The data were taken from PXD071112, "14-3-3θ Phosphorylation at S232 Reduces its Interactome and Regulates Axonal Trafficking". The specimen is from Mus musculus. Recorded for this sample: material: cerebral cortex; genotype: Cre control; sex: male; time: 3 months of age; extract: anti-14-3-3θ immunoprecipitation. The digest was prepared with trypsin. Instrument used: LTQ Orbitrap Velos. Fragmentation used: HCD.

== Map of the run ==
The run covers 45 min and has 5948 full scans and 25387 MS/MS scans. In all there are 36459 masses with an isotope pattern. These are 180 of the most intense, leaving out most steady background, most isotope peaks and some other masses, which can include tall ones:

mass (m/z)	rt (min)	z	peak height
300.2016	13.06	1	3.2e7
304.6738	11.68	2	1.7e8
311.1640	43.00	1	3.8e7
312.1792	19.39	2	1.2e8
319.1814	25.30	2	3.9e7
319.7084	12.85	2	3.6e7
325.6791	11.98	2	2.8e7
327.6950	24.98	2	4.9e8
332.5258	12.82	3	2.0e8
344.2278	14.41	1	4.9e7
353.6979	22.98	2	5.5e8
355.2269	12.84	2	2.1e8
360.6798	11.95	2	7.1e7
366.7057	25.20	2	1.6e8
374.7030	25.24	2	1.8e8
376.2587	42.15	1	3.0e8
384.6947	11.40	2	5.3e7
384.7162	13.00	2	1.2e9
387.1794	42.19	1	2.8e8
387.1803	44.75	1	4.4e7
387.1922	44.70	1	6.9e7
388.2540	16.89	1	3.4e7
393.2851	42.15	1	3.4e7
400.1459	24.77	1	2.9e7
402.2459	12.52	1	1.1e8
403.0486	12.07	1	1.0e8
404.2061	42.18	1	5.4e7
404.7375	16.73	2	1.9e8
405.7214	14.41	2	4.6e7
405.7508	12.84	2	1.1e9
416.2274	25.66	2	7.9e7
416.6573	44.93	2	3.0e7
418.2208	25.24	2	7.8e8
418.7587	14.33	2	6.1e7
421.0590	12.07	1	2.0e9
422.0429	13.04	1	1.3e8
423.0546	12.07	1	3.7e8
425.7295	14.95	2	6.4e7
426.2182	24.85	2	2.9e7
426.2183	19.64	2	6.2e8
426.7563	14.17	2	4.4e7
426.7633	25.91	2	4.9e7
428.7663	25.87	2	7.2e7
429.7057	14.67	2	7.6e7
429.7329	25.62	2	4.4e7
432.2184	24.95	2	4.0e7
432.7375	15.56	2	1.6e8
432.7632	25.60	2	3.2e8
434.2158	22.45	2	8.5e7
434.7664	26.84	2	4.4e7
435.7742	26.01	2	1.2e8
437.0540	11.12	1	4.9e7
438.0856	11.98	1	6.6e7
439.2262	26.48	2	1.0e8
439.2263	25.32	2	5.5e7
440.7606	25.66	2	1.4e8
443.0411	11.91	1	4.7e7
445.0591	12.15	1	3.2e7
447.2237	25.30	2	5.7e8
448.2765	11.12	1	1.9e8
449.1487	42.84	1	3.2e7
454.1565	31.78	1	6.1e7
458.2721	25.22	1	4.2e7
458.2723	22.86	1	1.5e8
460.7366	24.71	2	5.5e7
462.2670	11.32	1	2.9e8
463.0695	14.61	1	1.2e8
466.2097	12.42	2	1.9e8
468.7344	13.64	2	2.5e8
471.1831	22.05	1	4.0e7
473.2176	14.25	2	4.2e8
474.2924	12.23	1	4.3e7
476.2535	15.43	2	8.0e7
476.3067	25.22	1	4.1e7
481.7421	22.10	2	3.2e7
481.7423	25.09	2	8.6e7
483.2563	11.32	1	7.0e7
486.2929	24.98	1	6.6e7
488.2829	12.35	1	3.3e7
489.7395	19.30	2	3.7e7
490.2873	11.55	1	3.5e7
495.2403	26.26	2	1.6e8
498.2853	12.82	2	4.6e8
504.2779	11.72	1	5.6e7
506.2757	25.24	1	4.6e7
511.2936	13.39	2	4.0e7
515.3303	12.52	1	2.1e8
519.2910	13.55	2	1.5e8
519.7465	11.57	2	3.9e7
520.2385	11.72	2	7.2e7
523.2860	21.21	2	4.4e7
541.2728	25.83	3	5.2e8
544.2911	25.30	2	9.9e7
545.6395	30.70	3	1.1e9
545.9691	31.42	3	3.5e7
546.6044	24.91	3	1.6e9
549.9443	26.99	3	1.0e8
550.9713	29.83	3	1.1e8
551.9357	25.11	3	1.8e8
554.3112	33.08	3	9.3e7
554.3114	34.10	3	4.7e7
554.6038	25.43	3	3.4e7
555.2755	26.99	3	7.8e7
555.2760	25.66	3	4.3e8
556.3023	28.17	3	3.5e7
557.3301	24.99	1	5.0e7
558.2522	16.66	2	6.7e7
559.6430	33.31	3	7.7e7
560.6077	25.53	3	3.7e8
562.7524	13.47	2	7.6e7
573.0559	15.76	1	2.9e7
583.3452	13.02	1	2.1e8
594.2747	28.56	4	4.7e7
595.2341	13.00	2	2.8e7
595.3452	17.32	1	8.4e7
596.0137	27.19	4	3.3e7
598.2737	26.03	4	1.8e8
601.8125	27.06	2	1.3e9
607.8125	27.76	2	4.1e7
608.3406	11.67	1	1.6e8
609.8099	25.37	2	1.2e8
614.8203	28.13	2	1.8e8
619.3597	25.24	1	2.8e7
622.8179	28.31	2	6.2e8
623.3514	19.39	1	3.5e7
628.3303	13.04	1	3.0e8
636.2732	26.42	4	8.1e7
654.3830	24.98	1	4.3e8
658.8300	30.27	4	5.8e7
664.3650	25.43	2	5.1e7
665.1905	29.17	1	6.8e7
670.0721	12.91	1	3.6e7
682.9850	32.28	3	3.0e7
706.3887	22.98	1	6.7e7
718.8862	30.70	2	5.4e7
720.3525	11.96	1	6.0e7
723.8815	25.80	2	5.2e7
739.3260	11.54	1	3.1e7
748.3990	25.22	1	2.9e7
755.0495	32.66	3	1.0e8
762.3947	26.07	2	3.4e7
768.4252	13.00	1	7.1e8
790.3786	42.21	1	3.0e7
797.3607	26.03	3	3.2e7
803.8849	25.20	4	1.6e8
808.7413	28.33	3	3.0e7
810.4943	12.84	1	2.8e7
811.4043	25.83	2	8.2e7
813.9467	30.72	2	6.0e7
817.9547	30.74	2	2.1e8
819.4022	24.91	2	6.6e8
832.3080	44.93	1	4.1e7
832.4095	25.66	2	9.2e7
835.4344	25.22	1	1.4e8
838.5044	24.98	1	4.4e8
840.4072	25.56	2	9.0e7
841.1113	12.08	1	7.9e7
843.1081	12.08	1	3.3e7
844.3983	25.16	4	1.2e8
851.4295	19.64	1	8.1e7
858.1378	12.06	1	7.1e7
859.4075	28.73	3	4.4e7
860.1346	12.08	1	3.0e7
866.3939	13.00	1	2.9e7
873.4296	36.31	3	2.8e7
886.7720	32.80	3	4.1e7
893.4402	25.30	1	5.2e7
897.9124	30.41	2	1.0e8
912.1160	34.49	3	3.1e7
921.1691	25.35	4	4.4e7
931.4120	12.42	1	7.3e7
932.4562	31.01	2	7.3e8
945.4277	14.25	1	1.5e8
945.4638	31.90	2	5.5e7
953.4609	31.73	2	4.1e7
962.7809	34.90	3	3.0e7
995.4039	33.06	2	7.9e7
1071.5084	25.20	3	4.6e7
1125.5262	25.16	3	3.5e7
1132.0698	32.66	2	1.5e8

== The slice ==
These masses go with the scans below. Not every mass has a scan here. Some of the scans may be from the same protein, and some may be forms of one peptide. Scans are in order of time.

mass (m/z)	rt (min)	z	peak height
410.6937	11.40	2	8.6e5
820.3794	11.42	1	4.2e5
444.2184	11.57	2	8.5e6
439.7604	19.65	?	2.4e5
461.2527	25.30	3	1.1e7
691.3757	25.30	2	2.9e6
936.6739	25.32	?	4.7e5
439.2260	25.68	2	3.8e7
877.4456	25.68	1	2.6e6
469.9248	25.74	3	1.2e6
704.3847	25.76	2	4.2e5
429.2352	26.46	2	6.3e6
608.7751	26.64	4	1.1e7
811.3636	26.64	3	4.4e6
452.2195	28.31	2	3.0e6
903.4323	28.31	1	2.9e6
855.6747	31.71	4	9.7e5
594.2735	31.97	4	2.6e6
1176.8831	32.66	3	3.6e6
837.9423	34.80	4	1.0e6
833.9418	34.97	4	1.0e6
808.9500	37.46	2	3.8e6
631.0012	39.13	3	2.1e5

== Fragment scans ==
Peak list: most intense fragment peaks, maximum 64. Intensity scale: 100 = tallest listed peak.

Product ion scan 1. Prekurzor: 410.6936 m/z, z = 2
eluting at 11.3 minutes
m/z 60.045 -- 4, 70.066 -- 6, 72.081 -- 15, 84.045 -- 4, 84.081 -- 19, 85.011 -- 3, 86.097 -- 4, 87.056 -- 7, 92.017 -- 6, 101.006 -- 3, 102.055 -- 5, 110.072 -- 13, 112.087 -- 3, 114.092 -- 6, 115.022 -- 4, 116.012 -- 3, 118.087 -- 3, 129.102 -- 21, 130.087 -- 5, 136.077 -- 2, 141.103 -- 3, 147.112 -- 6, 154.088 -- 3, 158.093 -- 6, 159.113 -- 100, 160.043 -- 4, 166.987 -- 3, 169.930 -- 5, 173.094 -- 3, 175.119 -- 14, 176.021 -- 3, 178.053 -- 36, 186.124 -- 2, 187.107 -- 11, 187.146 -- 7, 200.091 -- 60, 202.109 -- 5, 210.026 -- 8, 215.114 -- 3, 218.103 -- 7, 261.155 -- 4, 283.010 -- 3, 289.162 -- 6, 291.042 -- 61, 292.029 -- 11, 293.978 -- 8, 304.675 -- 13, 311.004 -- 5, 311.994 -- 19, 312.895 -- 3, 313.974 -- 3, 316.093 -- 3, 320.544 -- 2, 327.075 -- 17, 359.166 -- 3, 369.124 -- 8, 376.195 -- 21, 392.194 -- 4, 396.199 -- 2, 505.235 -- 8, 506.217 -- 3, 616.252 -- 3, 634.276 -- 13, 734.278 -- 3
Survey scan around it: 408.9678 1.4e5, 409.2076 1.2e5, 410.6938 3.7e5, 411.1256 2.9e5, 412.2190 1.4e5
Annotated peaks: 175.12 -> y(1) +R, 289.16 -> y(3) +GG, 376.20 -> y(4) +S, 505.24 -> y(5) +E, 634.28 -> y(6) +E, 187.11 -> b(2) +SV, 158.09 -> y(1)-NH3, 215.11 -> y(2)-NH3, 359.17 -> y(4)-NH3, 60.05 -> a(1), 159.11 -> a(2), 72.08 -> imm V, 84.05 -> imm E-H2O, 102.06 -> imm E, 112.09 -> imm R-NH3
Top candidate: SVEESGGR, 98%

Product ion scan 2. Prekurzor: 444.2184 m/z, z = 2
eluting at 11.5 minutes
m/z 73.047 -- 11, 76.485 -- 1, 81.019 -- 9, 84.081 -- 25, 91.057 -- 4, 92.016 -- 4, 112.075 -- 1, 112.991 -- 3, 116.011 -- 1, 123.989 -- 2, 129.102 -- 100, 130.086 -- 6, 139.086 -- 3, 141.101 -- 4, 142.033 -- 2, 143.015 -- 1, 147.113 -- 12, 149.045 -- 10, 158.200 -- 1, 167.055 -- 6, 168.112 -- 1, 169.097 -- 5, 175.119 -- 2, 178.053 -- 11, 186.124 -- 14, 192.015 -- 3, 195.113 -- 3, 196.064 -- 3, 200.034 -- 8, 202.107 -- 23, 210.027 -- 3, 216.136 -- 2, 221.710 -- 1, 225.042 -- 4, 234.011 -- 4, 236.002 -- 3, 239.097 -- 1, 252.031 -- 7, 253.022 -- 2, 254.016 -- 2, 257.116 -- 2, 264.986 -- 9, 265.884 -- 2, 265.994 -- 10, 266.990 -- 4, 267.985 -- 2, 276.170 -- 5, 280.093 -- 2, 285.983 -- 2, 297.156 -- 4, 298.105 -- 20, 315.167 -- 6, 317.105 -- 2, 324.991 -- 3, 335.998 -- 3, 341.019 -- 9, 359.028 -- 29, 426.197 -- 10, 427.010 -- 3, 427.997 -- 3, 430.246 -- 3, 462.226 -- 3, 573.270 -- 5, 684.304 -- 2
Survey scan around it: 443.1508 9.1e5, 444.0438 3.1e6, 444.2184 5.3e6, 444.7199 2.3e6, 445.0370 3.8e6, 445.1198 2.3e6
Annotated peaks: 147.11 -> y(1) +K, 298.11 -> y(2) +C(triox), 426.20 -> y(3) +K, 573.27 -> y(4) +F, 186.12 -> b(2) +GK, 315.17 -> b(3) +E, 462.23 -> b(4) +F, 129.10 -> y(1)-H2O, 130.09 -> y(1)-NH3, 684.30 -> y(5)-H2O, 168.11 -> b(2)-H2O, 169.10 -> b(2)-NH3, 297.16 -> b(3)-H2O, 84.08 -> imm K-NH3
Top candidate: GKEFKC(triox)K, 90%

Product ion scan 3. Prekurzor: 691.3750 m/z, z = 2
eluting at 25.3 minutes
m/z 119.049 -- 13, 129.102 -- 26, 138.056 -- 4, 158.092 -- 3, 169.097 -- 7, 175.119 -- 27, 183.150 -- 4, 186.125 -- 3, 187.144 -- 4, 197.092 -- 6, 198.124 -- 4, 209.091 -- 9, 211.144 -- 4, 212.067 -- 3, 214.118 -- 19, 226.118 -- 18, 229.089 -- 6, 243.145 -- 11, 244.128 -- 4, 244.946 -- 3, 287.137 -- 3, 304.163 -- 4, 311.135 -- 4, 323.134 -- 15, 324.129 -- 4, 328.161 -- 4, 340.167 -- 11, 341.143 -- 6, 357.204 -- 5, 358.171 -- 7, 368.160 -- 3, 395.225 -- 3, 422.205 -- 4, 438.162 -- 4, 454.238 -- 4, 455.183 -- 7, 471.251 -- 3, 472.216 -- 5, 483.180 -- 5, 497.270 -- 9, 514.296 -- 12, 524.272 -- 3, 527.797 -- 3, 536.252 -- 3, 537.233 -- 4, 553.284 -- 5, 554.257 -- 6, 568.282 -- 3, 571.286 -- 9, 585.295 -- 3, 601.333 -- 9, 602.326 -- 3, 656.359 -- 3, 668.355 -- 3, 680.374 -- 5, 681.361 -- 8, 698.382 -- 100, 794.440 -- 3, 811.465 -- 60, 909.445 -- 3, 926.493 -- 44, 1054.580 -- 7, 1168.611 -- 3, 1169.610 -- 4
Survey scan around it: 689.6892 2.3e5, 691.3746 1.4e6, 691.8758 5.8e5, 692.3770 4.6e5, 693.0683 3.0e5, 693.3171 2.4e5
Annotated peaks: 175.12 -> y(1) +R, 304.16 -> y(2) +E, 514.30 -> y(4) +PI, 601.33 -> y(5) +S, 698.38 -> y(6) +P, 811.47 -> y(7) +L, 926.49 -> y(8) +D, 1054.58 -> y(9) +K, 527.80 -> y(9) 2+, 214.12 -> b(2) +VN, 328.16 -> b(3) +N, 571.29 -> b(5) +KD, 158.09 -> y(1)-NH3, 287.14 -> y(2)-NH3, 497.27 -> y(4)-NH3, 680.37 -> y(6)-H2O, 681.36 -> y(6)-NH3, 794.44 -> y(7)-NH3, 197.09 -> b(2)-NH3, 311.14 -> b(3)-NH3, 554.26 -> b(5)-NH3, 186.13 -> a(2), 183.15 -> LP-CO internal, 211.14 -> LP internal, 243.15 -> NK internal, 244.13 -> KD internal, 358.17 -> NKD internal, 395.23 -> LPSP internal, 471.25 -> NKDL internal, 472.22 -> NNKD internal, 524.27 -> PSPIE internal
Top candidate: VNNKDLPSPIER, 99%

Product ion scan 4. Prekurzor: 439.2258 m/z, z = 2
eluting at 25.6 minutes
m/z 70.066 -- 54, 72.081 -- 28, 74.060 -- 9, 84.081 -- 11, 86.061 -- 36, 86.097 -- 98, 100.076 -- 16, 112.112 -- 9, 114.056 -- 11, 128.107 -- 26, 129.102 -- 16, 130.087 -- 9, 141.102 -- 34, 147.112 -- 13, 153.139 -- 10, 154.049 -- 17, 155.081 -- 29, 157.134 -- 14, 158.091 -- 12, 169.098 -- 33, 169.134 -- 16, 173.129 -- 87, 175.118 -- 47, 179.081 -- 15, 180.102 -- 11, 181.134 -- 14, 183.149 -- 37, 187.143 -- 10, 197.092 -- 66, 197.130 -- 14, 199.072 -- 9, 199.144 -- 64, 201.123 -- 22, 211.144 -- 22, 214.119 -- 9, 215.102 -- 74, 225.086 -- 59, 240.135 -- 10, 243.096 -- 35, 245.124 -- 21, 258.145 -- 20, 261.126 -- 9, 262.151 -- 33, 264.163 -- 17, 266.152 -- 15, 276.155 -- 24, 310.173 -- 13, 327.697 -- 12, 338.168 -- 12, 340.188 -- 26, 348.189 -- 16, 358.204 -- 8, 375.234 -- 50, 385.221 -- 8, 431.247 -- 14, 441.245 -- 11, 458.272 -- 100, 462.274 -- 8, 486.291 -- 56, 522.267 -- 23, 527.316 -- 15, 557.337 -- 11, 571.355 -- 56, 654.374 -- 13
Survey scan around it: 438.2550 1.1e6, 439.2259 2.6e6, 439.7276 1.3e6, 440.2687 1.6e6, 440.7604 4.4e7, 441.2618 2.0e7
Annotated peaks: 175.12 -> y(1) +R, 262.15 -> y(2) +S, 375.23 -> y(3) +I, 522.27 -> y(4) +M(ox), 243.10 -> b(2) +(+26)-DT, 158.09 -> y(1)-NH3, 245.12 -> y(2)-NH3, 358.20 -> y(3)-NH3, 458.27 -> y(4)-CH4SO, 571.36 -> y(5)-CH4SO, 225.09 -> b(2)-H2O, 338.17 -> b(3)-H2O, 114.06 -> a(1), 215.10 -> a(2), 74.06 -> imm T, 86.10 -> imm L/I
Top candidate: (+26)-DTLM(ox)ISR, 85%

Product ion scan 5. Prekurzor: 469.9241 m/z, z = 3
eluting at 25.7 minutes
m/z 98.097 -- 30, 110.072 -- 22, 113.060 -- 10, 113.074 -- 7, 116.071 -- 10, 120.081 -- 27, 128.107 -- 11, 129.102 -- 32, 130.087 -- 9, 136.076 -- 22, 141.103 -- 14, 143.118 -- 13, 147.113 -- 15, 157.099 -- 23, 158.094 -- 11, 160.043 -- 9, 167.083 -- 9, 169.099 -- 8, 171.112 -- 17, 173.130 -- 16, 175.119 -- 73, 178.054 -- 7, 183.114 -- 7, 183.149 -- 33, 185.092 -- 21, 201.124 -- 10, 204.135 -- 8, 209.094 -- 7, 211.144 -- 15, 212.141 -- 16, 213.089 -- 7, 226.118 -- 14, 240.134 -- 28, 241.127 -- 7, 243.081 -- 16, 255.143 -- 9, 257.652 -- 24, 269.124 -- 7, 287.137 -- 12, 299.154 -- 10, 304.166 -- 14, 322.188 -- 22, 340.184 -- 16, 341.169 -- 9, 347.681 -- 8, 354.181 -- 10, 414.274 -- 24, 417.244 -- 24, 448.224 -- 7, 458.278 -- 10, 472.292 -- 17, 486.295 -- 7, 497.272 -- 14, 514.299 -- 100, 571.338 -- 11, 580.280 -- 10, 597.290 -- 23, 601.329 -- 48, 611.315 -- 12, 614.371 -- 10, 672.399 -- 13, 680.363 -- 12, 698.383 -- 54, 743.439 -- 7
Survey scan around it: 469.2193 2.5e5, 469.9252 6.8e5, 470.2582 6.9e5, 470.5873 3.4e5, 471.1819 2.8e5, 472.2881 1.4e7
Against scan 3, this peptide measures about 26.02 Da heavier. Shared peaks include that scan's y(1), y(2), y(4), y(5) and y(6). Moved by the same mass: scan 3's b(2) to 240.13, b(3) to 354.18, b(5) to 597.29.
Annotated peaks: 175.12 -> y(1) +R, 304.17 -> y(2) +E, 417.24 -> y(3) +I, 514.30 -> y(4) +P, 257.65 -> y(4) 2+, 601.33 -> y(5) +S, 698.38 -> y(6) +P, 240.13 -> b(2) +(+26)-VN, 354.18 -> b(3) +N, 597.29 -> b(5) +KD, 299.15 -> b(5) 2+, 158.09 -> y(1)-NH3, 287.14 -> y(2)-NH3, 497.27 -> y(4)-NH3, 680.36 -> y(6)-H2O, 580.28 -> b(5)-NH3, 98.10 -> a(1), 212.14 -> a(2), 157.10 -> PS-CO internal, 167.08 -> PS-H2O internal, 183.15 -> LP-CO internal, 185.09 -> PS internal, 211.14 -> LP internal, 340.18 -> PIE internal
Top candidate: (+26)-VNNKDLPSPIER, 90%

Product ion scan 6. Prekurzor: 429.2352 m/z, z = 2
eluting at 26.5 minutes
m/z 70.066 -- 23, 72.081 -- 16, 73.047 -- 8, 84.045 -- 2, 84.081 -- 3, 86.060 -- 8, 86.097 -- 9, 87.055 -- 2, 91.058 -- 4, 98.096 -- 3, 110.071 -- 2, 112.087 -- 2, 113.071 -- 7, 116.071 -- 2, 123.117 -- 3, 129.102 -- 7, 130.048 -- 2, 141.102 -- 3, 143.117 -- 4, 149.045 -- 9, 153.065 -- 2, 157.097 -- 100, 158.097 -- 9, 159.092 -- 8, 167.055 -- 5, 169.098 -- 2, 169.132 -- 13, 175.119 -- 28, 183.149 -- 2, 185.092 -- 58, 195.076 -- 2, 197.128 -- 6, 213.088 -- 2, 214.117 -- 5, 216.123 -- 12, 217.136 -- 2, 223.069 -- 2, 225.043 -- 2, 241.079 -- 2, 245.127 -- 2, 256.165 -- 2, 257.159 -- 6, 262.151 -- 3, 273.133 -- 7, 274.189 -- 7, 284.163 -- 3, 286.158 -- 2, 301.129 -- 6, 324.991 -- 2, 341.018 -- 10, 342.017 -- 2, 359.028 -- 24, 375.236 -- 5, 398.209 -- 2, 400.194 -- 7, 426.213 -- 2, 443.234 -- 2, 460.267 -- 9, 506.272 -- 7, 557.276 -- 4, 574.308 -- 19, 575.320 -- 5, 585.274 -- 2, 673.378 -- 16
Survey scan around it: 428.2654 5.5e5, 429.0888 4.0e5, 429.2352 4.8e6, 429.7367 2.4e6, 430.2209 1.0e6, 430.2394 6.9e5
Annotated peaks: 175.12 -> y(1) +R, 460.27 -> y(3) +RE, 574.31 -> y(4) +N, 673.38 -> y(5) +V, 185.09 -> b(2) +(+26)-SA, 284.16 -> b(3) +V, 398.21 -> b(4) +N, 286.16 -> y(2)-H2O, 443.23 -> y(3)-NH3, 557.28 -> y(4)-NH3, 86.06 -> a(1), 157.10 -> a(2), 256.17 -> a(3), 400.19 -> NRE internal, 72.08 -> imm V, 84.05 -> imm E-H2O, 87.06 -> imm N, 112.09 -> imm R-NH3
Top candidate: (+26)-SAVNRER, 70%

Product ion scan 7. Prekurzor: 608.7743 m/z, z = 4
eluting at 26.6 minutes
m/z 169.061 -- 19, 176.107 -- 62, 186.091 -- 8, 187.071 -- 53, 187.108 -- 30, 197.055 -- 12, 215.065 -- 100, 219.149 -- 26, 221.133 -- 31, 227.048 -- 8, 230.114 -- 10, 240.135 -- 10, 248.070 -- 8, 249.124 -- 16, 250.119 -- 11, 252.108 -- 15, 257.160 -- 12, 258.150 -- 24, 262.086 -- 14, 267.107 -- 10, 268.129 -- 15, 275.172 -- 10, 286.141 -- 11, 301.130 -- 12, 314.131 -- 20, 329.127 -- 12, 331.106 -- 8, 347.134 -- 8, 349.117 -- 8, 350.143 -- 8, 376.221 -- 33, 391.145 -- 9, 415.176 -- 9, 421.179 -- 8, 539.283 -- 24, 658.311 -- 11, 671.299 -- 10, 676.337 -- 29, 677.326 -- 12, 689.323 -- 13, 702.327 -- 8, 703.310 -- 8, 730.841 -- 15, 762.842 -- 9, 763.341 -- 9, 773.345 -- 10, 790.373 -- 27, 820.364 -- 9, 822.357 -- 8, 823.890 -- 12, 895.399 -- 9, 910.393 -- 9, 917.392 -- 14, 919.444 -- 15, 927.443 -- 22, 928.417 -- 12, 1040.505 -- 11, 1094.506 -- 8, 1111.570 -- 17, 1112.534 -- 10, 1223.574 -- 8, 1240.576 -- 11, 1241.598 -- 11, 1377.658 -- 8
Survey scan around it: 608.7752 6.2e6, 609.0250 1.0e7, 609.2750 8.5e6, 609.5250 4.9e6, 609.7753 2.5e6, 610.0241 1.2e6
Annotated peaks: 275.17 -> y(2) +QK, 376.22 -> y(3) +T, 539.28 -> y(4) +Y, 676.34 -> y(5) +H, 790.37 -> y(6) +N, 927.44 -> y(7) +H, 1040.51 -> y(8) +L, 1111.57 -> y(9) +A, 1240.58 -> y(10) +E, 1377.66 -> y(11) +H, 689.32 -> y(11) 2+, 762.84 -> y(12) 2+ +M(ox), 215.07 -> b(2) +(ac)-GD, 314.13 -> b(3) +V, 257.16 -> y(2)-H2O, 258.15 -> y(2)-NH3, 773.35 -> y(6)-NH3, 1223.57 -> y(10)-NH3, 197.06 -> b(2)-H2O, 187.07 -> a(2), 286.14 -> a(3), 187.11 -> SV internal, 230.11 -> TQ internal, 248.07 -> C(cam)S internal, 249.12 -> FT internal, 252.11 -> HN internal, 262.09 -> TC(cam) internal, 267.11 -> HE internal, 301.13 -> HY internal, 329.13 -> C(cam)SV-H2O internal, 331.11 -> TC(cam)S-H2O internal, 347.13 -> C(cam)SV internal, 349.12 -> TC(cam)S internal, 763.34 -> y(12) 2+ iso1
Top candidate: (ac)-GDVFTC(cam)SVM(ox)HEALHNHYTQK, 85%

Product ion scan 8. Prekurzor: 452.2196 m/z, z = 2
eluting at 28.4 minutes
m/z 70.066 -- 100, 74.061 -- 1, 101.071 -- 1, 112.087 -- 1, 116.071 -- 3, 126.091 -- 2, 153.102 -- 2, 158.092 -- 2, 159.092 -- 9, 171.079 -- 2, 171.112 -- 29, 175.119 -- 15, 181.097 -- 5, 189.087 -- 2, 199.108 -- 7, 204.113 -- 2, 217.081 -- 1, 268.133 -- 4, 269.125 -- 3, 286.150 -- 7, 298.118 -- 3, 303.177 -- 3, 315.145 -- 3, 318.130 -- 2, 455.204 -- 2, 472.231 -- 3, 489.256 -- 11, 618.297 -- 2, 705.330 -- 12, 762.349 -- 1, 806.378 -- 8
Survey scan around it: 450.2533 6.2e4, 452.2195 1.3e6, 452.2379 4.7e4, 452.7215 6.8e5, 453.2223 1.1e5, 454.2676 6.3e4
Annotated peaks: 175.12 -> y(1) +R, 303.18 -> y(2) +Q, 489.26 -> y(3) +W, 618.30 -> y(4) +E, 705.33 -> y(5) +S, 806.38 -> y(6) +T, 199.11 -> b(2) +PT, 158.09 -> y(1)-NH3, 286.15 -> y(2)-NH3, 472.23 -> y(3)-NH3, 181.10 -> b(2)-H2O, 171.11 -> a(2), 189.09 -> TS internal, 217.08 -> SE internal, 315.15 -> WQ internal, 318.13 -> TSE internal, 70.07 -> imm P, 74.06 -> imm T, 101.07 -> imm Q, 112.09 -> imm R-NH3, 159.09 -> imm W
Top candidate: PTSEWQR, 99%

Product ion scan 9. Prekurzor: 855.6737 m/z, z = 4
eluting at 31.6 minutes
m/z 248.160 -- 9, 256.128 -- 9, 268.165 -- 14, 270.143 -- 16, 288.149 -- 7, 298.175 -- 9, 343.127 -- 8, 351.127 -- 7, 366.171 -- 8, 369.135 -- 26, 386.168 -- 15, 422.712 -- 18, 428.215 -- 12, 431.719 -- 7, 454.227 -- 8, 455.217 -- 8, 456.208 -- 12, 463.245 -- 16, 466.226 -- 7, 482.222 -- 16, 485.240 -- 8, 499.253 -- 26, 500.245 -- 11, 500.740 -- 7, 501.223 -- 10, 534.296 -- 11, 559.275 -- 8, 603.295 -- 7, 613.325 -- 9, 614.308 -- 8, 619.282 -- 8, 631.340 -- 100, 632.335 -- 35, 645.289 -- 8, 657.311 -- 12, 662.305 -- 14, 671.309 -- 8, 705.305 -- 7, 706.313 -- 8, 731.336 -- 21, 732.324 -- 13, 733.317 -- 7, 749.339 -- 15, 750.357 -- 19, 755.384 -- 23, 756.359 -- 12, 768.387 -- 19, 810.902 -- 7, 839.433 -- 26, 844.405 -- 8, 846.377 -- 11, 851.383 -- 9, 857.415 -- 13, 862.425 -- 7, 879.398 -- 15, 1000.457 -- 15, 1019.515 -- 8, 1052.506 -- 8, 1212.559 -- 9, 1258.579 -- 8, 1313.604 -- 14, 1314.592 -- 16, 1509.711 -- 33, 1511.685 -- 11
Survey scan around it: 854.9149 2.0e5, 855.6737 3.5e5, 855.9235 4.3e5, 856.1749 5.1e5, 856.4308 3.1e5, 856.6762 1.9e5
Annotated peaks: 248.16 -> y(2) +TK, 463.25 -> y(4) +TN, 534.30 -> y(5) +A, 631.34 -> y(6) +P, 768.39 -> y(7) +H, 839.43 -> y(8) +A, 1212.56 -> y(11) +C(cam)NV, 1313.60 -> y(12) +T, 657.31 -> y(12) 2+, 1509.71 -> y(14) +PV, 755.38 -> y(14) 2+, 1000.46 -> y(19) 2+, 386.17 -> b(4), 499.25 -> b(5) +L, 662.31 -> b(6) +Y, 749.34 -> b(7) +S, 862.43 -> b(8) +L, 613.33 -> y(6)-H2O, 614.31 -> y(6)-NH3, 810.90 -> y(15)-NH3 2+, 369.14 -> b(4)-NH3, 482.22 -> b(5)-NH3, 645.29 -> b(6)-NH3, 731.34 -> b(7)-H2O, 732.32 -> b(7)-NH3, 844.41 -> b(8)-H2O, 270.14 -> PAT internal, 298.18 -> PVT internal, 671.31 -> PVTC(cam)NV internal
Top candidate: (+26)-QSSGLYSLSSVVSVTSSSQPVTC(cam)NVAHPATNTK, 40%

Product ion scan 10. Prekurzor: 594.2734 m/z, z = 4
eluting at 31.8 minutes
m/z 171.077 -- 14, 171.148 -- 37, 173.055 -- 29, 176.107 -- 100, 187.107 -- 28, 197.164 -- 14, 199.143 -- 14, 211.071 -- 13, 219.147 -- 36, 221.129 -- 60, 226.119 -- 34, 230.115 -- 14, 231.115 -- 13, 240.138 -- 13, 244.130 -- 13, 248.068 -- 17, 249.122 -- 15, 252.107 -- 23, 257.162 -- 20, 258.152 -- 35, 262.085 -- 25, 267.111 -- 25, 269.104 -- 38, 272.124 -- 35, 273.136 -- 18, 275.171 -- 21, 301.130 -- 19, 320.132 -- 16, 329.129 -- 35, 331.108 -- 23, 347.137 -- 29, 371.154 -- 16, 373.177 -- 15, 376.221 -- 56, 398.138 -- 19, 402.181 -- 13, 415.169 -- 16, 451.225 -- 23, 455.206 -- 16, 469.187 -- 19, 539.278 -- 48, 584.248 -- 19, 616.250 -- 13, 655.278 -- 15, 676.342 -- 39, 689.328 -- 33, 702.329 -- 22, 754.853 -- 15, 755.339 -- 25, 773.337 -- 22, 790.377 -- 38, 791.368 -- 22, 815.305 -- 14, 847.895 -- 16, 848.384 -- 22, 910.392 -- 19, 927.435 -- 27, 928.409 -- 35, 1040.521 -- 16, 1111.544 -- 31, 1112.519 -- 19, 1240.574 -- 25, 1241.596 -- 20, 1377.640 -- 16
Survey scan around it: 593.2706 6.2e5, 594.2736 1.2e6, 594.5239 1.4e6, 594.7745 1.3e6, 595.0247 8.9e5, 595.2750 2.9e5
Relative to scan 7, this peptide measures about 58.00 Da lighter. Shared peaks include scan 7's y(3), y(4), y(5), y(6), y(7), y(8), y(11) and y(11) 2+.
Annotated peaks: 275.17 -> y(2) +QK, 376.22 -> y(3) +T, 539.28 -> y(4) +Y, 676.34 -> y(5) +H, 226.12 -> y(5) 3+, 790.38 -> y(6) +N, 927.44 -> y(7) +H, 1040.52 -> y(8) +L, 1111.54 -> y(9) +A, 1377.64 -> y(11) +HE, 689.33 -> y(11) 2+, 754.85 -> y(12) 2+ +M, 847.90 -> y(14) 2+ +SV, 173.06 -> b(2) +GD, 272.12 -> b(3) +V, 773.34 -> y(6)-NH3, 244.13 -> a(3), 347.14 -> C(cam)SV internal, 415.17 -> NHY internal, 451.23 -> HEAL internal, 455.21 -> SVMH internal, 469.19 -> MHEA internal
Top candidate: GDVFTC(cam)SVMHEALHNHYTQK, 99%

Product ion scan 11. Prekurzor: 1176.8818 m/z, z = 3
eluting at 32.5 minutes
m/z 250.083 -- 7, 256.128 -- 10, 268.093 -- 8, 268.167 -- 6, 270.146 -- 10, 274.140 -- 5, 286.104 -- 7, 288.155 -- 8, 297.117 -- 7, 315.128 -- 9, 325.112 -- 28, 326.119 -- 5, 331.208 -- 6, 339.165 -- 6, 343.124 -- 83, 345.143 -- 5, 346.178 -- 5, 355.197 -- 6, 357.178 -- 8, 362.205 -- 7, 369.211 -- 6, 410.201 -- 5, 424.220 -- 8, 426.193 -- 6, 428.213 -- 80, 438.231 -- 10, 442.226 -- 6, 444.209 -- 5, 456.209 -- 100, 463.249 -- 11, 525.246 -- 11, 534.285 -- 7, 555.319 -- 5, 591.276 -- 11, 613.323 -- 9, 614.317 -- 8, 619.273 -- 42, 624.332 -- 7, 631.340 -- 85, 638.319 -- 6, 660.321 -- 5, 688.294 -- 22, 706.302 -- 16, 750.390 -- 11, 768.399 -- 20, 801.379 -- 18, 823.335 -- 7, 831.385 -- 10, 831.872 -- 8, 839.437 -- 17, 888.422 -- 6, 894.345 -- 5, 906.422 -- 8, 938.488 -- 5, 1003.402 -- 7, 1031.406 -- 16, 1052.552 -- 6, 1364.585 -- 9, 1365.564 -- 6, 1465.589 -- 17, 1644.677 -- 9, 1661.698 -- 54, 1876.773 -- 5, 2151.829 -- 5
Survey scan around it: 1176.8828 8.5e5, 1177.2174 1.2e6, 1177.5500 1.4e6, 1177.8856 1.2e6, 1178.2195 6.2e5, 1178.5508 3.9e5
Annotated peaks: nothing assigned
Top candidate: none found

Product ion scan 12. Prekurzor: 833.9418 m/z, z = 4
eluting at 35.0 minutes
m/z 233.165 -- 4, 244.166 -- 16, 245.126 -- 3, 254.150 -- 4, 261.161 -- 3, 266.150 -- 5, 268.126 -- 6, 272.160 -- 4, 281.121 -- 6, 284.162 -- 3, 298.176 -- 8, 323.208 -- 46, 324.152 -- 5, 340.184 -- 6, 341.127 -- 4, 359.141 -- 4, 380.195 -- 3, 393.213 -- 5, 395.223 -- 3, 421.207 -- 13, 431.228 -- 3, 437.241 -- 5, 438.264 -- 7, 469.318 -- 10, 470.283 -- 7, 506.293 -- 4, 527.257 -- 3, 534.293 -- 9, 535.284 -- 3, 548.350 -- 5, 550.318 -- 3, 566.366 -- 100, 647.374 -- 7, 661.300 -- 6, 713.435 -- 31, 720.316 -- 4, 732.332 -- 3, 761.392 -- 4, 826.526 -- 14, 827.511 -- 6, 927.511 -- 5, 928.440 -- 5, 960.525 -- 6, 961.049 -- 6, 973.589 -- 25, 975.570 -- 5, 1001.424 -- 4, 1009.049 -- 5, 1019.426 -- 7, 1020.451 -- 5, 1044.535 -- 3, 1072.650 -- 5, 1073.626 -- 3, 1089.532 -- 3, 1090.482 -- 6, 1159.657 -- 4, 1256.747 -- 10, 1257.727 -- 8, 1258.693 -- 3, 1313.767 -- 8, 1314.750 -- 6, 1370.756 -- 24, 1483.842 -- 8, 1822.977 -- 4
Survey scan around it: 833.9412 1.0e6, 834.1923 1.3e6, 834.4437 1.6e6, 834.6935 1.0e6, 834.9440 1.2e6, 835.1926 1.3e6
Annotated peaks: nothing assigned
Top candidate: no peptide assigned

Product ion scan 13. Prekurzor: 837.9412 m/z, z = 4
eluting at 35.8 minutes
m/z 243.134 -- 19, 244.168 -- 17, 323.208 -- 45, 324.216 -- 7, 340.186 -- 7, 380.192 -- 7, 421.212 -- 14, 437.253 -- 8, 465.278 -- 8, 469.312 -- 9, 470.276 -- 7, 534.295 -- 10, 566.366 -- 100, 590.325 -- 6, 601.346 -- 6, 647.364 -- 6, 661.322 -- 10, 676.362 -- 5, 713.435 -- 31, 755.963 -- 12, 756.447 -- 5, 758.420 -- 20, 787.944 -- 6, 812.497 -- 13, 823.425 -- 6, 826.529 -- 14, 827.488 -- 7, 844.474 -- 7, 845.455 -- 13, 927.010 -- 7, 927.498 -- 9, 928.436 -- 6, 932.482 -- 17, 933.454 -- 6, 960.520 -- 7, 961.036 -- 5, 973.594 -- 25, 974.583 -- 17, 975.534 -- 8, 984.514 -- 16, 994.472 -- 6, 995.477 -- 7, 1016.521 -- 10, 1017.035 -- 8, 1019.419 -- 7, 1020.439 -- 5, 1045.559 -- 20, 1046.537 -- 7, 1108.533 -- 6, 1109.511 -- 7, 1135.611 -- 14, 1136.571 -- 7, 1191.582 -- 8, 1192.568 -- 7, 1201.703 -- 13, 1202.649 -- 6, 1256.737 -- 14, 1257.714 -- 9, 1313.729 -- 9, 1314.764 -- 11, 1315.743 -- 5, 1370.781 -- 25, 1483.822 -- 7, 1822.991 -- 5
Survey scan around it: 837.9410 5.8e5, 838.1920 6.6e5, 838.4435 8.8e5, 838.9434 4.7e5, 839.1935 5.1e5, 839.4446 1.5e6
Annotated peaks: 244.17 -> y(2) +PK, 469.31 -> y(4) +PK, 566.37 -> y(5) +P, 713.44 -> y(6) +F, 826.53 -> y(7) +I, 973.59 -> y(8) +F, 1256.74 -> y(11) +PSV, 1370.78 -> y(13) +GG, 243.13 -> b(2) +(ac)-TV, 933.45 -> b(17) 2+, 323.21 -> PPK internal, 340.19 -> PEL internal, 421.21 -> PPPE internal, 470.28 -> FPPK internal, 534.30 -> PPPEL internal
Top candidate: (ac)-TVAPSTC(cam)SKPTC(cam)PPPELLGGPSVFIFPPKPK, 30%

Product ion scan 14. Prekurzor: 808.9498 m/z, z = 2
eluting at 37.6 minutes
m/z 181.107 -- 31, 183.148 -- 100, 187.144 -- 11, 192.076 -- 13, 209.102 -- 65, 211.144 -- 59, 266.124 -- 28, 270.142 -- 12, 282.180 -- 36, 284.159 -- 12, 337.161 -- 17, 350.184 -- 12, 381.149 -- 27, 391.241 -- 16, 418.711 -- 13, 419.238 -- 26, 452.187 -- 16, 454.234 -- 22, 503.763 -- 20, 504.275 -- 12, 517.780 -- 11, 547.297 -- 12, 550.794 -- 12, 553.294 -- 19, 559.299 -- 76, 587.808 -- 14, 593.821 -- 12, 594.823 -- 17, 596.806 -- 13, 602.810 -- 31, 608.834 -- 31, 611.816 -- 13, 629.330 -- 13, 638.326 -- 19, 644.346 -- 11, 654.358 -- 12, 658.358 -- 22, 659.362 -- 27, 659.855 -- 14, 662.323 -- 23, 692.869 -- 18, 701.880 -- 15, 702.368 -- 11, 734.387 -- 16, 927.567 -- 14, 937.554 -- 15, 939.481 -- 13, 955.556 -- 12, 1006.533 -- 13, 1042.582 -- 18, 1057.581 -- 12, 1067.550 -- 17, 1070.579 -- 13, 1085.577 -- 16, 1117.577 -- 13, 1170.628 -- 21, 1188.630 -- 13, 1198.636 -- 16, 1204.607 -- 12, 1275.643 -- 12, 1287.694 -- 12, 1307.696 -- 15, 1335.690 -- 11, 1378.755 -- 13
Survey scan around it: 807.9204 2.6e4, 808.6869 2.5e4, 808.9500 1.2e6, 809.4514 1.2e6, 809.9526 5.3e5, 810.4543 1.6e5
Annotated peaks: nothing assigned
Top candidate: not identified

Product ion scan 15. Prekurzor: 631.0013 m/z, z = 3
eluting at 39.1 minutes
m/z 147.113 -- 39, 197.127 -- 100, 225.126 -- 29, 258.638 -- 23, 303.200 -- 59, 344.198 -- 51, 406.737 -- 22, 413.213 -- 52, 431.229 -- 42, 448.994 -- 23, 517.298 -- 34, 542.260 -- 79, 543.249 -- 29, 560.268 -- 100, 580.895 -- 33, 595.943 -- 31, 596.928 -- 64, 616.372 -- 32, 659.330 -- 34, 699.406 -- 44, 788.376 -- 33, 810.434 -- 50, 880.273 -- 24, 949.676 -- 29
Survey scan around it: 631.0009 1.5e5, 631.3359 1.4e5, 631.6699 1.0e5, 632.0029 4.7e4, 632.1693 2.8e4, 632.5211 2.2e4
Annotated peaks: 147.11 -> y(1) +K, 303.20 -> y(3) +GV, 517.30 -> y(5) +VD, 616.37 -> y(6) +V, 197.13 -> b(2) +(+26)-LG, 344.20 -> b(3) +F, 431.23 -> b(4) +S, 560.27 -> b(5) +E, 659.33 -> b(6) +V, 788.38 -> b(7) +E, 699.41 -> y(7)-CH4SO, 413.21 -> b(4)-H2O, 542.26 -> b(5)-H2O
Top candidate: (+26)-LGFSEVELVQM(ox)VVDGVK, 90%

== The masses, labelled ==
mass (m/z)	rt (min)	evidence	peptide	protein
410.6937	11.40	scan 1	SVEESGGR	-
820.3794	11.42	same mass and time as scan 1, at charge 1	SVEESGGR	-
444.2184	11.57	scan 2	GKEFKC(triox)K	-
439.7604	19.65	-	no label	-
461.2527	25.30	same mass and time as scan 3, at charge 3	VNNKDLPSPIER	Ighg2b
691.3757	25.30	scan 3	VNNKDLPSPIER	Ighg2b
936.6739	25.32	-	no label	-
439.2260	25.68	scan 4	(+26)-DTLM(ox)ISR	-
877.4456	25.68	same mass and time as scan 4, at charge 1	(+26)-DTLM(ox)ISR	-
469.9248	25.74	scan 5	(+26)-VNNKDLPSPIER	Ighg2b
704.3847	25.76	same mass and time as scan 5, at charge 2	(+26)-VNNKDLPSPIER	Ighg2b
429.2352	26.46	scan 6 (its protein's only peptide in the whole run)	(+26)-SAVNRER (uncertain)	Znf618, if the peptide is right (rests on one peptide)
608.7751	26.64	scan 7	(ac)-GDVFTC(cam)SVM(ox)HEALHNHYTQK	-
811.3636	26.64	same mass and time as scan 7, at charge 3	(ac)-GDVFTC(cam)SVM(ox)HEALHNHYTQK	-
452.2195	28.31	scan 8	PTSEWQR	-
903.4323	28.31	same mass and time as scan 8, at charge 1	PTSEWQR	-
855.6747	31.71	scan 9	(+26)-QSSGLYSLSSVVSVTSSSQPVTC(cam)NVAHPATNTK (only a guess)	-
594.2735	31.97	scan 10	GDVFTC(cam)SVMHEALHNHYTQK	-
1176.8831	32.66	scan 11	no label	-
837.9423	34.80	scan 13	(ac)-TVAPSTC(cam)SKPTC(cam)PPPELLGGPSVFIFPPKPK (only a guess)	-
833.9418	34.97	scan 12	no label	-
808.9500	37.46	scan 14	no label	-
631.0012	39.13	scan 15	(+26)-LGFSEVELVQM(ox)VVDGVK	Ckb